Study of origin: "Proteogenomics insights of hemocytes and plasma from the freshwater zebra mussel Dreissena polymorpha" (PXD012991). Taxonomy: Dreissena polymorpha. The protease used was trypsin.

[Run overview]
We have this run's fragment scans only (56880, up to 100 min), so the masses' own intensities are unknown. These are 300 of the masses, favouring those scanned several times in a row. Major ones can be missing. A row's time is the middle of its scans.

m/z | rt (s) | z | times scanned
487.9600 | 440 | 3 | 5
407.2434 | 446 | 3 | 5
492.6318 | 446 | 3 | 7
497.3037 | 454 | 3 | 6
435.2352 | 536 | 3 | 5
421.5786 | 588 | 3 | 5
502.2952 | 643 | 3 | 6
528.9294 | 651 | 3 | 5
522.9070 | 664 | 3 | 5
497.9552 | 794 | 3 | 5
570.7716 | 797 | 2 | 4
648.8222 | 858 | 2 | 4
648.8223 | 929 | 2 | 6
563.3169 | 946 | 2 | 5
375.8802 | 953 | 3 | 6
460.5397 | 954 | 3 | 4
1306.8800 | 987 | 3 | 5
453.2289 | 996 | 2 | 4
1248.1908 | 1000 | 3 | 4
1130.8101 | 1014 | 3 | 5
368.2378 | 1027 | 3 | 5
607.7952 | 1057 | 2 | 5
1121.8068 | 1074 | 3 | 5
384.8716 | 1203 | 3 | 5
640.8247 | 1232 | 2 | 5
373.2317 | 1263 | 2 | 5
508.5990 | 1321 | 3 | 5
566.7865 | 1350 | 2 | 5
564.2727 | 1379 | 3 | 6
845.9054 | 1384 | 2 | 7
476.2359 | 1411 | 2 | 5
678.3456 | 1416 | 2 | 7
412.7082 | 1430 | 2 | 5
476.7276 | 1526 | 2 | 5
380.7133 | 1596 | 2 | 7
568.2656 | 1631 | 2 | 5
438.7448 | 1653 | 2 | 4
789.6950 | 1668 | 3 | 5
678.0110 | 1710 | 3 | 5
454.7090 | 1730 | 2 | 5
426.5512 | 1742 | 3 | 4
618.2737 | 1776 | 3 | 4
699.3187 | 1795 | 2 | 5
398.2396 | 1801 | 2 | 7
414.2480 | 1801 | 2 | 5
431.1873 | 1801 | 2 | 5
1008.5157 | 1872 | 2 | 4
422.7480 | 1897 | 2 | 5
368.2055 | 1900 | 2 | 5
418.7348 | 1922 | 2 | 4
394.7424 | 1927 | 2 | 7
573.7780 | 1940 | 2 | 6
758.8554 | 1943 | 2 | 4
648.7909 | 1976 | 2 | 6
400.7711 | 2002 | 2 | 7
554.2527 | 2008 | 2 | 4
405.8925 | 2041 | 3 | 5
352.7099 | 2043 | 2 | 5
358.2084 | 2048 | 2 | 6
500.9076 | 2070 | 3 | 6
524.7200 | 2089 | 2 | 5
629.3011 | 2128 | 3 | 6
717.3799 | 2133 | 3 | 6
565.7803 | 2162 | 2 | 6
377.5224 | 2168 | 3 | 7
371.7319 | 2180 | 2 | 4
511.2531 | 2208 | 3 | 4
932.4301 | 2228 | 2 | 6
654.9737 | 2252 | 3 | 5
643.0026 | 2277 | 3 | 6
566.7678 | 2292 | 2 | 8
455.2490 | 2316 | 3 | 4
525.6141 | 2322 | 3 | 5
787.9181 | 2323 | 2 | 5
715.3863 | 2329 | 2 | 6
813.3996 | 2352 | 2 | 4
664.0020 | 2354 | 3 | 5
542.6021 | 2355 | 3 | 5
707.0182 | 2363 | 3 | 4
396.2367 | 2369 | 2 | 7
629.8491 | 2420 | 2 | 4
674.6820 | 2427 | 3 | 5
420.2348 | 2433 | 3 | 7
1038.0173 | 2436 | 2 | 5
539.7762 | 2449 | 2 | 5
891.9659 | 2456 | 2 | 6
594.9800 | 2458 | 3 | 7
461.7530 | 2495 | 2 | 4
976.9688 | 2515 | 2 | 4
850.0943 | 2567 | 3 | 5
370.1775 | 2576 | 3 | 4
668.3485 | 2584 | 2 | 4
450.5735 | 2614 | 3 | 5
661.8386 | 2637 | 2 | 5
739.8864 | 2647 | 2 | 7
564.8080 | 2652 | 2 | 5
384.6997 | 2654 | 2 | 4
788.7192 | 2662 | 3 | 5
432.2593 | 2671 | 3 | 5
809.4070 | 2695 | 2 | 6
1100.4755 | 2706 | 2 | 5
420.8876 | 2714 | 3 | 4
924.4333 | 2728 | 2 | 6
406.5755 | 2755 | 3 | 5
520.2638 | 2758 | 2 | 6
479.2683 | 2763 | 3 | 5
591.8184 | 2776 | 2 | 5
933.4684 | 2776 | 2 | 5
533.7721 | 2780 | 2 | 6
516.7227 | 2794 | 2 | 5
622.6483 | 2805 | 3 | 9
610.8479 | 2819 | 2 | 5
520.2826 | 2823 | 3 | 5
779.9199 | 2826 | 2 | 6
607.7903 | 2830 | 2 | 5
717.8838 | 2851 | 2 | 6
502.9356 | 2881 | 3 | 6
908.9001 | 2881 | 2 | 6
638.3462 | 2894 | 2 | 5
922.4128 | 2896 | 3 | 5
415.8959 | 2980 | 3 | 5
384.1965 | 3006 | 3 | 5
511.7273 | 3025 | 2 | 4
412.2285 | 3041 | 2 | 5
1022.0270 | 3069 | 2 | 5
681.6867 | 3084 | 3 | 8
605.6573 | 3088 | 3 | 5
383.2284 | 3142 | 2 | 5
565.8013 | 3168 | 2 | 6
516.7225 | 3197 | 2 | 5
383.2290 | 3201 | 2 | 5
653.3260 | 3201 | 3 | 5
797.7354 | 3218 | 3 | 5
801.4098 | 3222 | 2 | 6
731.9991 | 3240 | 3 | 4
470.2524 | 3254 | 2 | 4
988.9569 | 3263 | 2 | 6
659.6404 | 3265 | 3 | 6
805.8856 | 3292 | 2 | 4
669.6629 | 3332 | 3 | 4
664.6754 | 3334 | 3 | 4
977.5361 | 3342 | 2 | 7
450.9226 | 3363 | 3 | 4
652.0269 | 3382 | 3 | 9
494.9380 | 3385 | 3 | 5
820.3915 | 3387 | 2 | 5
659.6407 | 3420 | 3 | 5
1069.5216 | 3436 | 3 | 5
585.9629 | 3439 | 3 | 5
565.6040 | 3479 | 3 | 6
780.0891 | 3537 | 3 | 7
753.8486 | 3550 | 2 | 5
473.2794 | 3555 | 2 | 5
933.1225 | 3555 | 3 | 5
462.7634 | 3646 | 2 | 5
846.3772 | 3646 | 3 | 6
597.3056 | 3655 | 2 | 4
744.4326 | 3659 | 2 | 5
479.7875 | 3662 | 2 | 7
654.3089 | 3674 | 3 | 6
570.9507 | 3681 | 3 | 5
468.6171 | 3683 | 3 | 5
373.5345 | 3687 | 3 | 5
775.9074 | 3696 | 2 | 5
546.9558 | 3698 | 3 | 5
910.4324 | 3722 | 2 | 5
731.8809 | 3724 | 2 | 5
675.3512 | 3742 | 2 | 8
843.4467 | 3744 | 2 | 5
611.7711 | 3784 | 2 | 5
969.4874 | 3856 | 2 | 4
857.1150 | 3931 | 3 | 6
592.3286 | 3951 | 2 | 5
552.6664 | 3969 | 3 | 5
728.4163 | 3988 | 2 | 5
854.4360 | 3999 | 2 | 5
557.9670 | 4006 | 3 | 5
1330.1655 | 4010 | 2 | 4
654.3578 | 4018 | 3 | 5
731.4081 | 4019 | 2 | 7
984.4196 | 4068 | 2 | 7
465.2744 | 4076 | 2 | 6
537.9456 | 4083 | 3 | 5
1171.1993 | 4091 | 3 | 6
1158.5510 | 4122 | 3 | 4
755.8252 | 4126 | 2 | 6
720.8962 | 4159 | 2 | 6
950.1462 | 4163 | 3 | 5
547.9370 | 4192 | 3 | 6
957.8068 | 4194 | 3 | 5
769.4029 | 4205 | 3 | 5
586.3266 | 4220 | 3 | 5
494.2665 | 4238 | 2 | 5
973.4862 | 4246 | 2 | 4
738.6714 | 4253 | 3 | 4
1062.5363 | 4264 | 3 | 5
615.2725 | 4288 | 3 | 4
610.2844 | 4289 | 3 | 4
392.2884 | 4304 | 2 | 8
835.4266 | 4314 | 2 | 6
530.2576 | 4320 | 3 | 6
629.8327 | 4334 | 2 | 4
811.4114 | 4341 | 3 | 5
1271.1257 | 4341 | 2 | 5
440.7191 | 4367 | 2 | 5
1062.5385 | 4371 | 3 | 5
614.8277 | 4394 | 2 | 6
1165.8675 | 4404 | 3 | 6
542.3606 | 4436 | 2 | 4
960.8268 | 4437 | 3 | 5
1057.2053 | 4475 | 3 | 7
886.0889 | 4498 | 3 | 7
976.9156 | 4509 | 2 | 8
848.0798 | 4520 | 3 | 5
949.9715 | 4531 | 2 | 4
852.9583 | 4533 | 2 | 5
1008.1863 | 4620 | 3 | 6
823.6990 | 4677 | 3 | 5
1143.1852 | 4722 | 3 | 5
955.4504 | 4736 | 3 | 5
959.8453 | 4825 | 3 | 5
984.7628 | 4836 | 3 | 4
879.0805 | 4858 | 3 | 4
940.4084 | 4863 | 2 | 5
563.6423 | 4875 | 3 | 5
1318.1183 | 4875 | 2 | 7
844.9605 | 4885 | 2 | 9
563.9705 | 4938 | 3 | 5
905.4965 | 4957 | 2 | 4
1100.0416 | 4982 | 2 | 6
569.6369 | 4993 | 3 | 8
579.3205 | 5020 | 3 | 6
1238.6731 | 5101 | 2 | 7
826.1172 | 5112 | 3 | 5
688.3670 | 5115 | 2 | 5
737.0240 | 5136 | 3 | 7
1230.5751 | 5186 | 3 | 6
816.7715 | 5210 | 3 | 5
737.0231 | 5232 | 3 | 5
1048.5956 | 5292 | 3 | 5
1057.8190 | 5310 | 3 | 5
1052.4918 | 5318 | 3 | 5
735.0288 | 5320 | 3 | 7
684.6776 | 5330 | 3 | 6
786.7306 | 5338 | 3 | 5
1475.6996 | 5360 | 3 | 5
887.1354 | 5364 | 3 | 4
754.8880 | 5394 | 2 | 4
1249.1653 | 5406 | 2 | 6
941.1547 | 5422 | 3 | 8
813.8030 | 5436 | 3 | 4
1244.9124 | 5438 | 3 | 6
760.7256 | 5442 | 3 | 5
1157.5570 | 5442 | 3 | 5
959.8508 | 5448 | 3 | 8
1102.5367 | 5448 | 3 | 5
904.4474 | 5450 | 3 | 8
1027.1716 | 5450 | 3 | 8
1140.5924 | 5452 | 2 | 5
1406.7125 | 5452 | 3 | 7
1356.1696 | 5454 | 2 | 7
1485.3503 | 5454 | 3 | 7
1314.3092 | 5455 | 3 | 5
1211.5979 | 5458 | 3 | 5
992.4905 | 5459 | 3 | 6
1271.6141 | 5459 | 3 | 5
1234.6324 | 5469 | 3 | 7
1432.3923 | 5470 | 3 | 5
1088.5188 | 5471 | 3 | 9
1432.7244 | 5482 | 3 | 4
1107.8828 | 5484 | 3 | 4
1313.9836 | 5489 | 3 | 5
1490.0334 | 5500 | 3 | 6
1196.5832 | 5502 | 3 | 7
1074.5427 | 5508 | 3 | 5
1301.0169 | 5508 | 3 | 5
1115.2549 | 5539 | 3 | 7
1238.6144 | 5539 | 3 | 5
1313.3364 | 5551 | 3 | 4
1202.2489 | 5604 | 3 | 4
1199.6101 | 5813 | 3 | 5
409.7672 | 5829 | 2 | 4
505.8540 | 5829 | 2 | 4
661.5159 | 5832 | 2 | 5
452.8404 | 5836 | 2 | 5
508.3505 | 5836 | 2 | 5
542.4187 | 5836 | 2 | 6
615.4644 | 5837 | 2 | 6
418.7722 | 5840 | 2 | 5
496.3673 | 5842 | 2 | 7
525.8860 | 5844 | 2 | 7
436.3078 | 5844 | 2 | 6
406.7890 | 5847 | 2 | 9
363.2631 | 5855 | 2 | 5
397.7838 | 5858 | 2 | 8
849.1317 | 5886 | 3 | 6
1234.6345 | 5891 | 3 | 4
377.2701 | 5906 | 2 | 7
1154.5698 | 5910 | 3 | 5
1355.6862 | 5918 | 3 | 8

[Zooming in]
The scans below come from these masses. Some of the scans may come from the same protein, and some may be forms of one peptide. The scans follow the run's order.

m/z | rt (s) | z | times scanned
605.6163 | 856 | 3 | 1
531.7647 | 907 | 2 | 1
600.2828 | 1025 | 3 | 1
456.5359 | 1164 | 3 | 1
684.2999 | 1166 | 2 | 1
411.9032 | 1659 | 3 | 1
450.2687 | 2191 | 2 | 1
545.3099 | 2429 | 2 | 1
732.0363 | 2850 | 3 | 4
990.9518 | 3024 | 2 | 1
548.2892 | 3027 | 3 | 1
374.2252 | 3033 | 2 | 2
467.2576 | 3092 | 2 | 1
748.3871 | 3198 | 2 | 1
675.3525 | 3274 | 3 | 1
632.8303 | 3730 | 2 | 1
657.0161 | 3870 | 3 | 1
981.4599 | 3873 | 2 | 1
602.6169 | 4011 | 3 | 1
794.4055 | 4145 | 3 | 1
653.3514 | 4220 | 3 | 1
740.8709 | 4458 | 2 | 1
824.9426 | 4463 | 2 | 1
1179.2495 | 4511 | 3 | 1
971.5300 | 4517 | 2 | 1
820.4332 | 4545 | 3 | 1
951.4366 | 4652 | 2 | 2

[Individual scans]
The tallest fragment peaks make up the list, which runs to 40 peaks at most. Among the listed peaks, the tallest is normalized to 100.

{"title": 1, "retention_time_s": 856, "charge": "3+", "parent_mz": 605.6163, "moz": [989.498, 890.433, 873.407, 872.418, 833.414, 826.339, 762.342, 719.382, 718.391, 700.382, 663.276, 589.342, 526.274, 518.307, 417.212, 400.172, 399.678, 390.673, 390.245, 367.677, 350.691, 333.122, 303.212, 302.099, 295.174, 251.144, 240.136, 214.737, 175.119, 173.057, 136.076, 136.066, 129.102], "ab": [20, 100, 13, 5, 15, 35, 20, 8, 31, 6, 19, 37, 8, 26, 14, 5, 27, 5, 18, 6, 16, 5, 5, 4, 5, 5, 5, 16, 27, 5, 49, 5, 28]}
Shortlist: unidentified

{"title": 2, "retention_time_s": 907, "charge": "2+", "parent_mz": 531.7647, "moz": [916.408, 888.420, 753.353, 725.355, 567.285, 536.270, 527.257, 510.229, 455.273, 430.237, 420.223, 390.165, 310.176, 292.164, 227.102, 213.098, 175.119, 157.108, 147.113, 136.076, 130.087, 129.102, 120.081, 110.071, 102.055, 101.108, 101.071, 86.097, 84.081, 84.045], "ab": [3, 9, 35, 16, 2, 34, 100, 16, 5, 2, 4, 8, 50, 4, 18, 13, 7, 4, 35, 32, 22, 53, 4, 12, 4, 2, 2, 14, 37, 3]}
Shortlist:
1) RGPTDPEYK, probable
Labelled peaks: 527.257 b5 | 129.102 y1-H2O | 310.176 y2 | 84.081 Imm-K-NH3 | 147.113 y1 | 753.353 b7 | 536.270 y4 | 136.076 Imm-Y | 130.087 y1-NH3 | 227.102 int. PE | 510.229 b5-NH3 | 725.355 a7 | 888.420 a8 | 390.165 int. PEY | 292.164 y2-H2O | 102.055 Imm-E | 916.408 b8 | 84.045 Imm-E-H2O | 101.108 Imm-K

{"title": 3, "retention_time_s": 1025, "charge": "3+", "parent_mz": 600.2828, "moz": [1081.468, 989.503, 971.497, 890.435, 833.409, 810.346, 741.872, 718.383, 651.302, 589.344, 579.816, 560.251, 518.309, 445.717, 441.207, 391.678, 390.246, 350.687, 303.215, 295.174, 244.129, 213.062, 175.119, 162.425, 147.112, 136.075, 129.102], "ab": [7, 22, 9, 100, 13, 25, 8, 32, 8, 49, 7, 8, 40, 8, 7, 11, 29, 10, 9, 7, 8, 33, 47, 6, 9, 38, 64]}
Shortlist: no reliable match

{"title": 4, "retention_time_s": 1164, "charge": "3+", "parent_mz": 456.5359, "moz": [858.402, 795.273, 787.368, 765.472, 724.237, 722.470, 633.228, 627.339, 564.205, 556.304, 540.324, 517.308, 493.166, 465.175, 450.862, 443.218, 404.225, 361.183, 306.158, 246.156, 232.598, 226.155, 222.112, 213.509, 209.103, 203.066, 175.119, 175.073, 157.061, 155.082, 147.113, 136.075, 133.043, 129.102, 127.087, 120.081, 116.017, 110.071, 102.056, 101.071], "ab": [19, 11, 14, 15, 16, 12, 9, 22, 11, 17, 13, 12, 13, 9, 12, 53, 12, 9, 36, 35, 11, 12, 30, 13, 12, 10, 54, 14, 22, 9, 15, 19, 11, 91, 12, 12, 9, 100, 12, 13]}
Shortlist:
1) QDEHAC(cam)ALHMR, secure
Labelled peaks: 110.071 Imm-H | 175.119 y1 | 443.218 y3 | 306.158 y2 | 222.112 y3++ | 627.339 y5 | 858.402 y7 | 556.304 y4 | 724.237 b6-NH3 | 787.368 y6 | 493.166 b4-NH3 | 101.071 a1 | 209.103 int. HA | 450.862 prec-NH3+++ | 102.056 Imm-E | 564.205 b5-NH3 | 133.043 Imm-C(cam) | 795.273 b7-NH3

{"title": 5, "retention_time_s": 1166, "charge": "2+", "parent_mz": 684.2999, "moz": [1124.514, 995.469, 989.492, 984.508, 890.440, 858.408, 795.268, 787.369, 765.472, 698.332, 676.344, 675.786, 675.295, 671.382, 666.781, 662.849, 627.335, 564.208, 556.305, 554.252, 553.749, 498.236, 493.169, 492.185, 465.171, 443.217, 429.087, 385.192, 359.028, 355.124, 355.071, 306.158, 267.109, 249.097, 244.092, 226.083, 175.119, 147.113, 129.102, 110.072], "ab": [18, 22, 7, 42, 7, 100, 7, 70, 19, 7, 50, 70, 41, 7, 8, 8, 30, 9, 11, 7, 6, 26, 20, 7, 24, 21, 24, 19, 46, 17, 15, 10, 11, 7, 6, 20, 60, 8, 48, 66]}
The same neutral mass as scan 4, at another charge and at about the same time. Recurring here: scan 4's y1, y2, y3, y4, y5, y6 and y7.
Shortlist:
1) QDEHAC(cam)ALHMR, secure
Labelled peaks: 858.408 y7 | 787.369 y6 | 675.786 prec-NH3++ | 110.072 Imm-H | 175.119 y1 | 675.295 prec-H2O++ | 627.335 y5 | 498.236 y8++ | 995.469 y8 | 443.217 y3 | 493.169 b4-NH3 | 226.083 b2-H2O | 1124.514 y9 | 355.124 b3-H2O | 556.305 y4 | 267.109 int. EH | 306.158 y2 | 564.208 b5-NH3 | 492.185 b4-H2O | 554.252 y9-NH3++ | 249.097 int. EH-H2O | 795.268 b7-NH3 | 553.749 y9-H2O++ | 244.092 b2

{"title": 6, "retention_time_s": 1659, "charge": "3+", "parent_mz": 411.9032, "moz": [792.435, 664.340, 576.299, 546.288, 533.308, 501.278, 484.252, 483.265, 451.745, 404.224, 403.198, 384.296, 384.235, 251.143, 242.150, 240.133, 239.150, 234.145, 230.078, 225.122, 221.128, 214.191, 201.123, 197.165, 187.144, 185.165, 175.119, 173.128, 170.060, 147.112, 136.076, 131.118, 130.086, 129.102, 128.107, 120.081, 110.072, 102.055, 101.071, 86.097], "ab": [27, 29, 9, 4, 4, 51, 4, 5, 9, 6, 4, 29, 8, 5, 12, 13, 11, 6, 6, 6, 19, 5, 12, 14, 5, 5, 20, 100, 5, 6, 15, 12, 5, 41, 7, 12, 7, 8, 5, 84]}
Shortlist: not identified

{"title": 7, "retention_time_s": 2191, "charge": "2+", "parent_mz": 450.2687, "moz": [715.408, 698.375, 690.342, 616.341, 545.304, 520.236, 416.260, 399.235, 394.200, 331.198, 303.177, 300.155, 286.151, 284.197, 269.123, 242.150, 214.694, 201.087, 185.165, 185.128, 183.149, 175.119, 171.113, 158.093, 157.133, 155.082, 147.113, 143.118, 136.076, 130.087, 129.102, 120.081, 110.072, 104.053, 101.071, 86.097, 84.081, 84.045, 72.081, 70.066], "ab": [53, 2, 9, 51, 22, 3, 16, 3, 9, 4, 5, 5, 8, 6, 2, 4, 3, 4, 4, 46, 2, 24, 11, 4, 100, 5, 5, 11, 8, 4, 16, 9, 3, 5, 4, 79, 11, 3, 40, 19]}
Shortlist:
1) AIVAEIQR, secure
Labelled peaks: 157.133 a2 | 86.097 Imm-L/I | 715.408 y6 | 616.341 y5 | 185.128 b2 | 72.081 Imm-V | 175.119 y1 | 545.304 y4 | 416.260 y3 | 171.113 int. VA | 143.118 int. VA-CO | 286.151 y2-NH3 | 284.197 b3 | 300.155 int. VAE | 303.177 y2 | 158.093 y1-NH3 | 242.150 int. IQ | 201.087 int. AE | 101.071 Imm-Q | 84.045 Imm-E-H2O | 399.235 y3-NH3 | 698.375 y6-NH3

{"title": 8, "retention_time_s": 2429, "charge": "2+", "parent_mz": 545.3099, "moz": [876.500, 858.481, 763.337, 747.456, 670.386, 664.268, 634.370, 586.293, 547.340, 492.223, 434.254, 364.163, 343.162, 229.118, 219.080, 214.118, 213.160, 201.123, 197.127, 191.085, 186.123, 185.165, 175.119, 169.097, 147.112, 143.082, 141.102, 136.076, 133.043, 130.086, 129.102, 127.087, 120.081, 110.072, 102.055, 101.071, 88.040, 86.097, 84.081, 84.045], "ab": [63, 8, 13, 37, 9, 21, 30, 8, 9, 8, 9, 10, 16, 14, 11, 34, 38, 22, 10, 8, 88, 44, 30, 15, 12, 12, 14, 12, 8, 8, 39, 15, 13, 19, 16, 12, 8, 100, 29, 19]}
Shortlist:
1) NVELSIMKR, secure
Labelled peaks: 86.097 Imm-L/I | 186.123 a2 | 876.500 y7 | 747.456 y6 | 214.118 b2 | 175.119 y1 | 634.370 y5 | 84.081 Imm-K-NH3 | 201.123 int. LS | 84.045 Imm-E-H2O | 102.055 Imm-E | 343.162 b3 | 229.118 int. VE | 547.340 y4 | 434.254 y3 | 858.481 y7-H2O

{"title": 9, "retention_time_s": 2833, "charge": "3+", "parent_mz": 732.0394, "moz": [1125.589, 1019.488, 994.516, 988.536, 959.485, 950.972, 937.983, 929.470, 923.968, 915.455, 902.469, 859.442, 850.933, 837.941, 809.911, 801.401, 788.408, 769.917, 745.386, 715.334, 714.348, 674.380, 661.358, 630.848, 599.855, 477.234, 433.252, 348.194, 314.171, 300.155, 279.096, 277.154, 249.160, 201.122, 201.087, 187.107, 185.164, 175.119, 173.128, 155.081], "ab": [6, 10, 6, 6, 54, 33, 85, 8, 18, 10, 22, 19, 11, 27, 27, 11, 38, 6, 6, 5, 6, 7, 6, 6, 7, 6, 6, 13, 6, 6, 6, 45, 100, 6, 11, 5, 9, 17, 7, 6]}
Shortlist: unknown

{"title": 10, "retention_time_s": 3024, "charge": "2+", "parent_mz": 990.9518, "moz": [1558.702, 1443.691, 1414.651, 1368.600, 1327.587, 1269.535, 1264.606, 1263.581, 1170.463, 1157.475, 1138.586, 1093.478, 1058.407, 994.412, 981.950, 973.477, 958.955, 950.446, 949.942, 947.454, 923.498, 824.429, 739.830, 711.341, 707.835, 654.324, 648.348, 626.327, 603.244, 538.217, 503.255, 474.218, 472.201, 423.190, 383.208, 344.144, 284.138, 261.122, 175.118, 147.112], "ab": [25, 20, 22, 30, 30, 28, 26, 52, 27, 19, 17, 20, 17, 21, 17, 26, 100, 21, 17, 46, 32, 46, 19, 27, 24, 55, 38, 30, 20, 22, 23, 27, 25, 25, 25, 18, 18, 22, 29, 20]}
Shortlist:
1) YPIEHGIITDWDDM(ox)EK picked at isotope +3, favoured
Labelled peaks: 654.324 b11-H2O++ | 923.498 b8 | 474.218 y4-CH4SO | 423.190 y3 | 538.217 y4 | 261.122 b2 | 147.112 y1

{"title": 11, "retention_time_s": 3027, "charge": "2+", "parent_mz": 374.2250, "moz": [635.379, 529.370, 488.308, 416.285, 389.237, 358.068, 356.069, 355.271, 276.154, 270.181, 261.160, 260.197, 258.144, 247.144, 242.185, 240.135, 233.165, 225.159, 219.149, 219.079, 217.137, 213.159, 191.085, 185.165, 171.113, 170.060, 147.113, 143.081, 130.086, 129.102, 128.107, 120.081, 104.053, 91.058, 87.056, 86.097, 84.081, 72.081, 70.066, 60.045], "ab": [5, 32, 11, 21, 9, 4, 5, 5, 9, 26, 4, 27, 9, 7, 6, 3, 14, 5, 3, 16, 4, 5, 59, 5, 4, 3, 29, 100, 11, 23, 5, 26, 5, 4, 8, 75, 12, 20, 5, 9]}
Shortlist:
1) SMLGVLK, probable
Labelled peaks: 86.097 Imm-L/I | 191.085 a2 | 529.370 y5 | 147.113 y1 | 260.197 y2 | 270.181 int. LGV | 129.102 y1-H2O | 416.285 y4 | 72.081 Imm-V | 219.079 b2 | 84.081 Imm-K-NH3 | 130.086 y1-NH3 | 60.045 a1 | 242.185 y2-H2O | 104.053 Imm-M | 213.159 int. VL | 185.165 int. VL-CO | 171.113 int. LG

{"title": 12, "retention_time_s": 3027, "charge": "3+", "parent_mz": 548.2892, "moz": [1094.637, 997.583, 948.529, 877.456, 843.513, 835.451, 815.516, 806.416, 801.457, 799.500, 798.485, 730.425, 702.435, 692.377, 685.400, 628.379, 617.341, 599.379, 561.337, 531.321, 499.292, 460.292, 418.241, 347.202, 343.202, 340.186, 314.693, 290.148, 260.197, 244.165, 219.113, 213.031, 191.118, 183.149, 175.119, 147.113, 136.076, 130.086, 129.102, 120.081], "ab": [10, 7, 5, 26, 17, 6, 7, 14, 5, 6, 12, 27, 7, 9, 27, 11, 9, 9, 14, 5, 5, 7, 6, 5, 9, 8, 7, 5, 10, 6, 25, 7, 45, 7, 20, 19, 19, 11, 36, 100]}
Shortlist:
1) FADNTPPVHAYAVLK, probable
Labelled peaks: 120.081 Imm-F | 191.118 a2 | 129.102 y1-H2O | 219.113 b2 | 136.076 Imm-Y | 147.113 y1 | 130.086 y1-NH3 | 260.197 y2 | 1094.637 y10 | 997.583 y9 | 499.292 y9++ | 801.457 y7
Likely also present: YTRPVIILGPLKDR, charge 3, m/z 547.67; its peaks: 175.119 y1 | 290.148 y2 | 418.241 y3 | 531.321 y4 | 617.341 b5 | 628.379 y5 | 685.400 y6 | 730.425 b6 | 798.485 y7 | 843.513 b7

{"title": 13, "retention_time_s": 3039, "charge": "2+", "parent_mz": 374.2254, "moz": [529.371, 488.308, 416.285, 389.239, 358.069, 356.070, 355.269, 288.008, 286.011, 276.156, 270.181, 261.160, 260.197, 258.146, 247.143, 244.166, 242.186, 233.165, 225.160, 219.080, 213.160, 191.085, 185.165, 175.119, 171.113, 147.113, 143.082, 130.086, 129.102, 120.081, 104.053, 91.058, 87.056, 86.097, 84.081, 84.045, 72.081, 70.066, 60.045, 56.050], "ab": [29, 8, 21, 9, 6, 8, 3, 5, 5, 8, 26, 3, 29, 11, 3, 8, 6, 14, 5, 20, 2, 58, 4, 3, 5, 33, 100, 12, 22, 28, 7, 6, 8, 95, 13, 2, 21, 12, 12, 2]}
The same precursor as scan 11 and at about the same time. Shared peaks include scan 11's b2, y1, y2, y4 and y5.
Shortlist:
1) SMLGVLK, probable
Labelled peaks: 86.097 Imm-L/I | 191.085 a2 | 147.113 y1 | 529.371 y5 | 260.197 y2 | 270.181 int. LGV | 129.102 y1-H2O | 416.285 y4 | 72.081 Imm-V | 219.080 b2 | 84.081 Imm-K-NH3 | 130.086 y1-NH3 | 60.045 a1 | 104.053 Imm-M | 242.186 y2-H2O | 171.113 int. LG | 185.165 int. VL-CO | 213.160 int. VL

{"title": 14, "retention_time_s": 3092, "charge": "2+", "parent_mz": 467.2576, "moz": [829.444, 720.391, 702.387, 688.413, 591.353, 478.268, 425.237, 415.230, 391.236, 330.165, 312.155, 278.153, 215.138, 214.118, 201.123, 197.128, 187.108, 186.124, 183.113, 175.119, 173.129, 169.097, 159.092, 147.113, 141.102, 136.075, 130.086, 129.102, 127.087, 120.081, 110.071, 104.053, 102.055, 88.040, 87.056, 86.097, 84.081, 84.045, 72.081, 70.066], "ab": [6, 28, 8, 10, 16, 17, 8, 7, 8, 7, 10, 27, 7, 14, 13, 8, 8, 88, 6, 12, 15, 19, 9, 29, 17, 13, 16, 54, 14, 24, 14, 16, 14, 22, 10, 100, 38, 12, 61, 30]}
Relative to scan 8, this peptide measures about 156.10 Da lighter. Recurring here: that scan's b2. Moved by the same mass: that scan's y3 to 278.153 (y2 here), y4 to 391.236 (y3 here), y5 to 478.268 (y4 here), y6 to 591.353 (y5 here), y7 to 720.391 (y6 here).
Shortlist:
1) NVELSIMK, secure
Labelled peaks: 86.097 Imm-L/I | 186.124 a2 | 72.081 Imm-V | 129.102 y1-H2O | 84.081 Imm-K-NH3 | 147.113 y1 | 720.391 y6 | 278.153 y2 | 478.268 y4 | 591.353 y5 | 130.086 y1-NH3 | 104.053 Imm-M | 173.129 int. LS-CO | 102.055 Imm-E | 214.118 b2 | 201.123 int. LS | 84.045 Imm-E-H2O | 87.056 a1 | 312.155 int. ELS-H2O | 702.387 y6-H2O | 391.236 y3 | 330.165 int. ELS | 183.113 int. LS-H2O

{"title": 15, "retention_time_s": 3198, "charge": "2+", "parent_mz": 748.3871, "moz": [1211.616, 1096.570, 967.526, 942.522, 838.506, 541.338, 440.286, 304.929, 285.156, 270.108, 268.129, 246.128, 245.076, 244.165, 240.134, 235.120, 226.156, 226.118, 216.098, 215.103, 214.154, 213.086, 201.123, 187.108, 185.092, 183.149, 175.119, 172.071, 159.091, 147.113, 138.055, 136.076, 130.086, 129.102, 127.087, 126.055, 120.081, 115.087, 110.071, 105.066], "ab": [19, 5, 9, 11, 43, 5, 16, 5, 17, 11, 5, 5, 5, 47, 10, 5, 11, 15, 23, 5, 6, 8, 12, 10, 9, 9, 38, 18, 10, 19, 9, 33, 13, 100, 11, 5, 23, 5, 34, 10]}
Shortlist:
1) NGLDEEPSLTPVPK, secure
Labelled peaks: 129.102 y1-H2O | 244.165 y2 | 838.506 y8 | 147.113 y1 | 1211.616 y11 | 172.071 b2 | 285.156 b3 | 440.286 y4 | 130.086 y1-NH3 | 226.156 y2-H2O | 541.338 y5 | 268.129 b3-NH3

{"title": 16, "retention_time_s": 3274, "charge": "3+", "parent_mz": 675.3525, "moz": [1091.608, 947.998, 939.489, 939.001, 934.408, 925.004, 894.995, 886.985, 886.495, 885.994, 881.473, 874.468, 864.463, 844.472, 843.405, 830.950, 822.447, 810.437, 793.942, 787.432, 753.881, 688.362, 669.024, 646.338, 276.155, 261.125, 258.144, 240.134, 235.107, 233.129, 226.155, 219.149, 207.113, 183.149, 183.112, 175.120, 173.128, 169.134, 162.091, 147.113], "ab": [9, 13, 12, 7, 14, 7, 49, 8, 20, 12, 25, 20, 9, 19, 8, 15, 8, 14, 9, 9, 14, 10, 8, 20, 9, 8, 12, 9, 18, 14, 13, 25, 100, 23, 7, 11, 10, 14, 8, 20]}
Shortlist:
1) FVKDAFHEYVVNGLQEK picked at isotope +1, probable
Labelled peaks: 219.149 a2 | 147.113 y1 | 886.495 y8 | 258.144 y2-H2O | 688.362 y6 | 276.155 y2 | 787.432 y7

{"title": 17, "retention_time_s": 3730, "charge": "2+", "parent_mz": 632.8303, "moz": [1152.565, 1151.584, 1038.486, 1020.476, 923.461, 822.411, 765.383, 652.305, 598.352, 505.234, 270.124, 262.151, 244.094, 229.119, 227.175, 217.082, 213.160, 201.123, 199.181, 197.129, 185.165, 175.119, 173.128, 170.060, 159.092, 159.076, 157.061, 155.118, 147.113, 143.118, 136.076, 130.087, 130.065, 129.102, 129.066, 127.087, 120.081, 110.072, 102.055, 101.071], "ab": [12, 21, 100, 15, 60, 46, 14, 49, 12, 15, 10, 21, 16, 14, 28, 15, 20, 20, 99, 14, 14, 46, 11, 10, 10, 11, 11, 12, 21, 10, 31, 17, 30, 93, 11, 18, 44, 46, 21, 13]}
Shortlist:
1) ILDTGIFNESR, secure
Labelled peaks: 1038.486 y9 | 199.181 a2 | 923.461 y8 | 652.305 y5 | 822.411 y7 | 175.119 y1 | 120.081 Imm-F | 227.175 b2 | 102.055 Imm-E | 262.151 y2 | 201.123 int. LD-CO | 244.094 int. NE | 1020.476 y9-H2O | 217.082 int. DT | 505.234 y4 | 229.119 int. LD | 765.383 y6 | 159.076 int. TG

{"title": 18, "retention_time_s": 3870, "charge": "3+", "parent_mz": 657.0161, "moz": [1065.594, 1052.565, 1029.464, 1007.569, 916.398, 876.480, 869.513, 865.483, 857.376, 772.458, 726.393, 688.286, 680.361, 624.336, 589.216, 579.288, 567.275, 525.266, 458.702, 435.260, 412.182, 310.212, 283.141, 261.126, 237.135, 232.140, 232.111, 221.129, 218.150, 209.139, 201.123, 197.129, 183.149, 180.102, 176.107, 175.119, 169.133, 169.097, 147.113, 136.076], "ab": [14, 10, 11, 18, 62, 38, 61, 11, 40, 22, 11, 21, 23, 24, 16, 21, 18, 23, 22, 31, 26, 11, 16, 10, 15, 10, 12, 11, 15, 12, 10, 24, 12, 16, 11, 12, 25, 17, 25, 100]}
Shortlist:
1) C(cam)AGHYVLDLAPGQEIVVK, probable
Labelled peaks: 136.076 Imm-Y | 916.398 b8 | 869.513 y8 | 435.260 y8++ | 412.182 int. PGQE | 147.113 y1 | 624.336 int. PGQEIV | 525.266 int. PGQEI | 458.702 b8++ | 772.458 y7 | 688.286 b6 | 169.097 int. AP | 283.141 int. PGQ | 589.216 b5 | 1029.464 b9
Likely also present: HVLDNYDYAPVLYADAK, charge 3, m/z 656.32; its peaks: 218.150 y2 | 237.135 b2 | 567.275 y5 | 579.288 b5 | 680.361 y6 | 857.376 b7 | 876.480 y8

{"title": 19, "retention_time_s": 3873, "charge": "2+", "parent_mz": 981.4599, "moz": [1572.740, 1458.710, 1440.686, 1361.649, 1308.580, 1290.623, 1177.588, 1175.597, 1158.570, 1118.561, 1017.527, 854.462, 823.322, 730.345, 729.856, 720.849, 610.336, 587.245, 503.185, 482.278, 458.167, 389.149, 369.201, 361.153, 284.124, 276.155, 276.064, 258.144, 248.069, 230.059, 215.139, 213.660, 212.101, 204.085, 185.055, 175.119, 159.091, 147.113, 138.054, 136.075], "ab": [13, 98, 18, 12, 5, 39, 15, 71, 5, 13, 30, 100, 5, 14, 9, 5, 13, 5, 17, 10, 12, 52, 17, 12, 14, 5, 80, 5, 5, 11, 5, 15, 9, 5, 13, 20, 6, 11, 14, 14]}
Shortlist:
1) C(cam)DLNPADGTYPFGALGHR picked at isotope +1, probable
Labelled peaks: 854.462 y8 | 1458.710 y14 | 276.064 b2 | 1175.597 y11 | 389.149 b3 | 1290.623 y12 | 1017.527 y9 | 175.119 y1 | 1440.686 y14-H2O | 503.185 b4 | 369.201 y3 | 284.124 int. PAD | 136.075 Imm-Y | 610.336 y6 | 1572.740 y15 | 1118.561 y10 | 1361.649 y13 | 361.153 a3 | 482.278 y4 | 729.856 y14++ | 212.101 int. NP | 1158.570 y11-NH3 | 720.849 y14-H2O++ | 248.069 a2

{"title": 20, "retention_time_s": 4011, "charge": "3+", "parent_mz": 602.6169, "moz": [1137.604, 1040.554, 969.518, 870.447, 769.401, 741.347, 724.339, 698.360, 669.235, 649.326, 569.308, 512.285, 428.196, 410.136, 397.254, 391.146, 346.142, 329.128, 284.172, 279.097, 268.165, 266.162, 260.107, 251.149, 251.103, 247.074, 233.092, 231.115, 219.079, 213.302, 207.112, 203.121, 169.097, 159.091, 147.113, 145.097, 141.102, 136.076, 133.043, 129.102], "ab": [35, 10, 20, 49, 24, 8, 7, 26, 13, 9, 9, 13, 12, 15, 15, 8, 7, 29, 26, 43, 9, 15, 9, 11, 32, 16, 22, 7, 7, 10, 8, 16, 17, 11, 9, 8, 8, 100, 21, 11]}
Shortlist:
1) YDMVC(cam)PAVTAWDLHK, secure
Labelled peaks: 136.076 Imm-Y | 870.447 y7 | 279.097 b2 | 1137.604 y10 | 251.103 a2 | 329.128 int. C(cam)PA | 698.360 y5 | 284.172 y2 | 769.401 y6 | 133.043 Imm-C(cam) | 969.518 y8 | 169.097 int. PA | 203.121 int. MV-CO | 247.074 int. DM | 266.162 y2-H2O | 410.136 b3 | 397.254 y3 | 512.285 y4 | 669.235 b5 | 428.196 int. VC(cam)PA | 129.102 y1-H2O | 159.091 Imm-W | 251.149 int. LH | 1040.554 y9 | 260.107 int. VC(cam) | 649.326 y11++ | 569.308 y10++ | 147.113 y1 | 268.165 int. PAV | 141.102 int. PA-CO | 391.146 int. MVC(cam) | 346.142 int. DMV | 231.115 int. MV | 219.079 int. DM-CO

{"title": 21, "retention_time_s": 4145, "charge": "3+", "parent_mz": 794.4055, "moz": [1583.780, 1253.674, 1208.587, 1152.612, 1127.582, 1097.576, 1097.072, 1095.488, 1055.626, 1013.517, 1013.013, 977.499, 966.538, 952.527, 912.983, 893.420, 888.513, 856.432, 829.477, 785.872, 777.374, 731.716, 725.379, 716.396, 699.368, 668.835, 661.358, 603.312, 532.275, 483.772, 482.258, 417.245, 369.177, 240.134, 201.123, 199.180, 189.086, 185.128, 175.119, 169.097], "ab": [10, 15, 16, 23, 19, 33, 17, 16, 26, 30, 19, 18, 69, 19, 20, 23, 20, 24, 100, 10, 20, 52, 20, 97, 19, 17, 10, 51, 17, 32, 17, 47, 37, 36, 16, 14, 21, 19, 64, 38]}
Shortlist:
1) STPAAELKDNTTWHLIADIER, secure
Labelled peaks: 829.477 y7 | 716.396 y6 | 966.538 y8 | 175.119 y1 | 731.716 y19+++ | 603.312 y5 | 417.245 y3 | 169.097 int. PA | 369.177 int. PAAE | 240.134 int. PAA | 1097.576 y19++ isotope | 483.772 y8++ | 1013.517 y17++ isotope | 856.432 y14++ | 1152.612 y9 | 189.086 b2 | 912.983 y15++ | 1013.013 y17++ | 185.128 int. IA | 699.368 y6-NH3 | 977.499 y16++ | 532.275 y4 | 1097.072 y19++ | 482.258 int. PAAEL | 1253.674 y10 | 1583.780 y13

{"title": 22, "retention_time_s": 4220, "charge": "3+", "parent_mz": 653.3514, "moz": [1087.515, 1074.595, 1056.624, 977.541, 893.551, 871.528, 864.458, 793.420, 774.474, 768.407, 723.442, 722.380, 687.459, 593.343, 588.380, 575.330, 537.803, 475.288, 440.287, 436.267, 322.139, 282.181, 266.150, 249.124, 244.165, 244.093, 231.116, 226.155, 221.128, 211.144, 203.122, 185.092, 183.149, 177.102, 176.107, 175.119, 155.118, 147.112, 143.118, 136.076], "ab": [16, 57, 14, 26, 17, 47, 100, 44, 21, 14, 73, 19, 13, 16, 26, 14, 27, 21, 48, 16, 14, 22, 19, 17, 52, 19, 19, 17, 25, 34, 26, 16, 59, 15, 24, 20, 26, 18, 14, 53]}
Shortlist:
1) KPPGAM(ox)GIGFDPSVLSQLK, probable
Labelled peaks: 871.528 y8 | 588.380 y5 | 774.474 y7 | 475.288 y4 | 147.112 y1 | 226.155 b2 | 1087.515 b11 | 436.267 y8++ | 768.407 b8

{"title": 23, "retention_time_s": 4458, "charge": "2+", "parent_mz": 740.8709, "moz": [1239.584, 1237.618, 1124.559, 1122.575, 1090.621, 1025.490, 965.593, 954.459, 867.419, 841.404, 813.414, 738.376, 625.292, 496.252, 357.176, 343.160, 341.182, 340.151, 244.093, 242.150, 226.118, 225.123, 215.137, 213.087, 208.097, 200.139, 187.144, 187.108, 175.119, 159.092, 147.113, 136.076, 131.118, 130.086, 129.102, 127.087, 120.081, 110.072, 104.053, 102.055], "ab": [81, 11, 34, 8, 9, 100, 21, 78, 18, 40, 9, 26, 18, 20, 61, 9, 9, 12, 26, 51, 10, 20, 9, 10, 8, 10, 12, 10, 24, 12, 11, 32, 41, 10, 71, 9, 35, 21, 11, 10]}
Shortlist:
1) LQDVASEIESSFR, secure
Labelled peaks: 1025.490 y9 | 1239.584 y11 | 954.459 y8 | 357.176 b3 | 242.150 b2 | 120.081 Imm-F | 1124.559 y10 | 738.376 y6 | 244.093 int. QD | 175.119 y1 | 225.123 b2-NH3 | 496.252 y4 | 867.419 y7 | 625.292 y5 | 340.151 b3-NH3 | 102.055 Imm-E | 343.160 int. QDV

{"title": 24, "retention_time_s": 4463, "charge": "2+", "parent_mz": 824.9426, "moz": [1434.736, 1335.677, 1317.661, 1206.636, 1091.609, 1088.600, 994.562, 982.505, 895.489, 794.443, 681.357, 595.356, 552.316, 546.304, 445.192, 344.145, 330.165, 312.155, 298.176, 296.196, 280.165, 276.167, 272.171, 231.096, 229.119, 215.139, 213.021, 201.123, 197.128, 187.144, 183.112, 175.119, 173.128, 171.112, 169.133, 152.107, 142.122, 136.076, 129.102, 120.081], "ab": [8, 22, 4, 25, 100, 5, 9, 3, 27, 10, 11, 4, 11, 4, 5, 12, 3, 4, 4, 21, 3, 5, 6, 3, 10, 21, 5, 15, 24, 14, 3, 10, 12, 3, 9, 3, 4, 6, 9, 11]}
Shortlist:
1) LTVEDPVTIEYITR, secure
Labelled peaks: 1091.609 y9 | 895.489 y7 | 1206.636 y10 | 197.128 b2-H2O | 1335.677 y11 | 215.139 b2 | 296.196 b3-H2O | 201.123 int. TV | 187.144 a2 | 344.145 int. VED | 173.128 int. TV-CO | 681.357 y5 | 552.316 y4 | 229.119 int. VE | 794.443 y6 | 175.119 y1 | 994.562 y8 | 1434.736 y12 | 136.076 Imm-Y | 445.192 int. TVED | 276.167 y2 | 312.155 int. DPV | 1317.661 y11-H2O | 298.176 int. PVT | 546.304 y9++ | 330.165 int. TVE | 280.165 int. PVT-H2O | 183.112 int. TV-H2O

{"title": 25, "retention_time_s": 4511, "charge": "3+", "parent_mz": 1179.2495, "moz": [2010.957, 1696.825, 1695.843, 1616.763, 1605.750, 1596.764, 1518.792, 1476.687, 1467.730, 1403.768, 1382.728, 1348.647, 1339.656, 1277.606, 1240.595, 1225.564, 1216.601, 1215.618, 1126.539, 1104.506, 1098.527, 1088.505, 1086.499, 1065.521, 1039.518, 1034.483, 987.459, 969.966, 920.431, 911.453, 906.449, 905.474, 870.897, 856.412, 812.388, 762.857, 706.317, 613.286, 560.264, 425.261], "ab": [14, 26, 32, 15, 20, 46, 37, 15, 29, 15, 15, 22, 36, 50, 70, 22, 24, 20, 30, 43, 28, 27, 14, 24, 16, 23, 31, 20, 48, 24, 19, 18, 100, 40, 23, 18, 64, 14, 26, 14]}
Shortlist:
1) RPFGLSALIIGYDDGPHLYQTDPSGTYHEWK picked at isotope +2, uncertain
Labelled peaks: 920.431 y7 | 1104.506 y9 | 1518.792 b14 | 1126.539 y30+++ | 1215.618 b22++ | 905.474 b17++ | 1403.768 b13 | 1086.499 y9-H2O

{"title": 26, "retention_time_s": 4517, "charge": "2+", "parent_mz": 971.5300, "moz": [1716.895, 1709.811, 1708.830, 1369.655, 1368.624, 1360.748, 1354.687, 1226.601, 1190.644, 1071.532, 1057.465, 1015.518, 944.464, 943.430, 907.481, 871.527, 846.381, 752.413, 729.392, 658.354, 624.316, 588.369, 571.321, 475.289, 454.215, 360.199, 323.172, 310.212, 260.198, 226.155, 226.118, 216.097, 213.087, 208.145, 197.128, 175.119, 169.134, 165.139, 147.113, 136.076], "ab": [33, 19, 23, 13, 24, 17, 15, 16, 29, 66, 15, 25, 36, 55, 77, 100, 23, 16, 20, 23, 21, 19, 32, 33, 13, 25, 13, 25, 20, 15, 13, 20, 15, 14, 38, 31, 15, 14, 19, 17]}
Against scan 22, this peptide measures about 15.99 Da lighter. Recurring here: that scan's b2, y1, y4, y5 and y8. Shifted by that mass: scan 22's b8 to 752.413, b11 to 1071.532.
Shortlist:
1) KPPGAMGIGFDPSVLSQLK, secure
Labelled peaks: 871.527 y8 | 907.481 y18++ | 1071.532 b11 | 1716.895 y17 | 475.289 y4 | 1190.644 y11 | 260.198 y2 | 216.097 int. SQ | 588.369 y5 | 147.113 y1 | 1360.748 y13 | 752.413 b8 | 226.155 b2 | 1354.687 b14 | 213.087 int. DP | 208.145 b2-H2O | 323.172 int. PPGA | 454.215 int. PPGAM | 226.118 int. PGA

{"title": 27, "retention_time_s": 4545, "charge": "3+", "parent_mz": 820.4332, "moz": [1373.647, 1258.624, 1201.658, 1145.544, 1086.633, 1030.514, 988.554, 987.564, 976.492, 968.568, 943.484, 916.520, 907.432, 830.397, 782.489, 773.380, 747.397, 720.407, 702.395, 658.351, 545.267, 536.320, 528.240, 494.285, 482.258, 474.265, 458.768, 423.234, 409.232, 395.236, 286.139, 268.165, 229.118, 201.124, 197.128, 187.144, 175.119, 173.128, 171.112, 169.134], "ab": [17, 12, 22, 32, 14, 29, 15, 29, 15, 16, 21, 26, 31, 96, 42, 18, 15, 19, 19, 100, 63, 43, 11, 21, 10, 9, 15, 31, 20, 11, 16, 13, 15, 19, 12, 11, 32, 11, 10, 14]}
Shortlist:
1) LTHALPSPVAVDLDSIGDLPTGDR, secure
Labelled peaks: 658.351 y6 | 830.397 y8 | 545.267 y5 | 536.320 b5 | 1145.544 y11 | 175.119 y1 | 423.234 b4 | 987.564 b10 | 1030.514 y10 | 916.520 b9 | 1201.658 b12 | 494.285 b10++ | 943.484 y9 | 409.232 b8++ | 702.395 b7-H2O | 720.407 b7 | 201.124 int. SI | 773.380 y7 | 1373.647 y13 | 286.139 int. AVD | 458.768 b9++ | 229.118 int. DL | 1086.633 b11 | 268.165 int. PVA | 197.128 b2-H2O | 1258.624 y12 | 173.128 int. SI-CO | 187.144 a2 | 528.240 y5-NH3 | 171.112 int. VA | 482.258 int. PVAVD

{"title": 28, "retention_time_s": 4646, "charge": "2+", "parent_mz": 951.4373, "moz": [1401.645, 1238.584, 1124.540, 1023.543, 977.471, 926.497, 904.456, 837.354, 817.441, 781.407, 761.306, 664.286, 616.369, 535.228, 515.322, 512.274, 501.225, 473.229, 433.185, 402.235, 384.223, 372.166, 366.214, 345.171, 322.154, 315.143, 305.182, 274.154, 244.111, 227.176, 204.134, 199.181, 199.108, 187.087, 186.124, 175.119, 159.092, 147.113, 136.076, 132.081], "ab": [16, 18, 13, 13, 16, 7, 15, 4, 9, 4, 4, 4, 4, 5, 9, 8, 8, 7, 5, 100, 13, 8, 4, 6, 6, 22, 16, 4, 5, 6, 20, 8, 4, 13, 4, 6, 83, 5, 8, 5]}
Shortlist:
1) AGWWYNFC(cam)SNTLPTGK, secure
Labelled peaks: 402.235 y4 | 159.092 Imm-W | 315.143 b3 | 204.134 y2 | 1238.584 y11 | 1401.645 y12 | 305.182 y3 | 977.471 y9 | 384.223 y4-H2O | 1124.540 y10 | 817.441 y8 | 515.322 y5 | 136.076 Imm-Y | 501.225 b4 | 473.229 a4 | 147.113 y1 | 664.286 b5 | 186.124 y2-H2O | 199.108 int. PT | 761.306 b6-NH3 | 616.369 y6

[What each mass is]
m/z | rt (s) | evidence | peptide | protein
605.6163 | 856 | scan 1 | no label | -
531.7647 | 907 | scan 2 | RGPTDPEYK | Mannosylglycerate hydrolase MGH1-like glycoside hydrolase domain-containing protein (A0A9D4MVV2)
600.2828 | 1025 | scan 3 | no label | -
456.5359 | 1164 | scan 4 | QDEHAC(cam)ALHMR | Fibrinogen C-terminal domain-containing protein (A0A9D4BSM4)
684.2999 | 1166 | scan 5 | QDEHAC(cam)ALHMR | Fibrinogen C-terminal domain-containing protein (A0A9D4BSM4)
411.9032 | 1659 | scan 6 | no label | -
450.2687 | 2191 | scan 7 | AIVAEIQR | Uncharacterized protein (A0A9D4DZ90)
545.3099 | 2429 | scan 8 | NVELSIMKR | Proteasome subunit alpha type (A0A9D3Z5F4)
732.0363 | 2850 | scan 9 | no label | -
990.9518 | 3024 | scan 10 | YPIEHGIITDWDDM(ox)EK picked at isotope +3 (uncertain) | Actin (A0A9D4KZH5), if the peptide is right
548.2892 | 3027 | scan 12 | FADNTPPVHAYAVLK | Mannosylglycerate hydrolase MGH1-like glycoside hydrolase domain-containing protein (A0A9D4MVV2)
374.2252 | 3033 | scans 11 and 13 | SMLGVLK | Uncharacterized protein (A0A9D4DZ90)
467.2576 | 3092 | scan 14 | NVELSIMK | Proteasome subunit alpha type (A0A9D3Z5F4)
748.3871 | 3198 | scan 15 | NGLDEEPSLTPVPK | Uncharacterized protein (A0A9D4DZ90)
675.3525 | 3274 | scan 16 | FVKDAFHEYVVNGLQEK picked at isotope +1 | Mannosylglycerate hydrolase MGH1-like glycoside hydrolase domain-containing protein (A0A9D4MVV2)
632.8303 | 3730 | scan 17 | ILDTGIFNESR | Mannosylglycerate hydrolase MGH1-like glycoside hydrolase domain-containing protein (A0A9D4MVV2)
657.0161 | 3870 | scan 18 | C(cam)AGHYVLDLAPGQEIVVK | Mannosylglycerate hydrolase MGH1-like glycoside hydrolase domain-containing protein (A0A9D4MVV2)
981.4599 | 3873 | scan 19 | C(cam)DLNPADGTYPFGALGHR picked at isotope +1 | Phospholipase B-like (A0A9D4BIT9)
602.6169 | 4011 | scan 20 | YDMVC(cam)PAVTAWDLHK | Proline iminopeptidase (A0A9D4HFD0)
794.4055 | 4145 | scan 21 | STPAAELKDNTTWHLIADIER | Proline iminopeptidase (A0A9D4HFD0)
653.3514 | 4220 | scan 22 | KPPGAM(ox)GIGFDPSVLSQLK | Uncharacterized protein (A0A9D4DZ90)
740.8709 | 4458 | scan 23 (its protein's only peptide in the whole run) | LQDVASEIESSFR | Uncharacterized protein (A0A9D4MLB5) (rests on one peptide)
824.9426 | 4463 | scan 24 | LTVEDPVTIEYITR | Proteasome subunit alpha type (A0A9D3Z5F4)
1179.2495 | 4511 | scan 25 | RPFGLSALIIGYDDGPHLYQTDPSGTYHEWK picked at isotope +2 (uncertain) | Proteasome subunit alpha type (A0A9D3Z5F4), if the peptide is right
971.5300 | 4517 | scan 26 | KPPGAMGIGFDPSVLSQLK | Uncharacterized protein (A0A9D4DZ90)
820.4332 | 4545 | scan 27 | LTHALPSPVAVDLDSIGDLPTGDR | Uncharacterized protein (A0A9D4DZ90)
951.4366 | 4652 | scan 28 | AGWWYNFC(cam)SNTLPTGK | Fibrinogen C-terminal domain-containing protein (A0A9D4BSM4)

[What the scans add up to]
- Scans 2, 12, 16, 17 and 18: 5 peptides of Mannosylglycerate hydrolase MGH1-like glycoside hydrolase domain-containing protein (DPMN_008827, A0A9D4MVV2). These scans cover residues 146-165, 323-339, 349-366 and 524-538 of its 929 residues.
- Scans 4, 5 and 28: 2 peptides of Fibrinogen C-terminal domain-containing protein (DPMN_067195, A0A9D4BSM4). These scans cover residues 55-81 of its 121 residues.
- Scans 7, 11, 13, 15, 22, 26 and 27: 5 peptides of Uncharacterized protein (DPMN_170874, A0A9D4DZ90). These scans cover residues 21-58, 258-265, 481-499 and 769-775 of its 814 residues.
- Scans 8, 14 and 24: 3 peptides of Proteasome subunit alpha type (DPMN_070505, A0A9D3Z5F4). These scans cover residues 98-111 and 205-213 of its 250 residues. Scan 25 may belong here too.
- Scans 20 and 21: 2 peptides of Proline iminopeptidase (DPMN_057837, A0A9D4HFD0). These scans cover residues 104-124 and 295-309 of its 345 residues.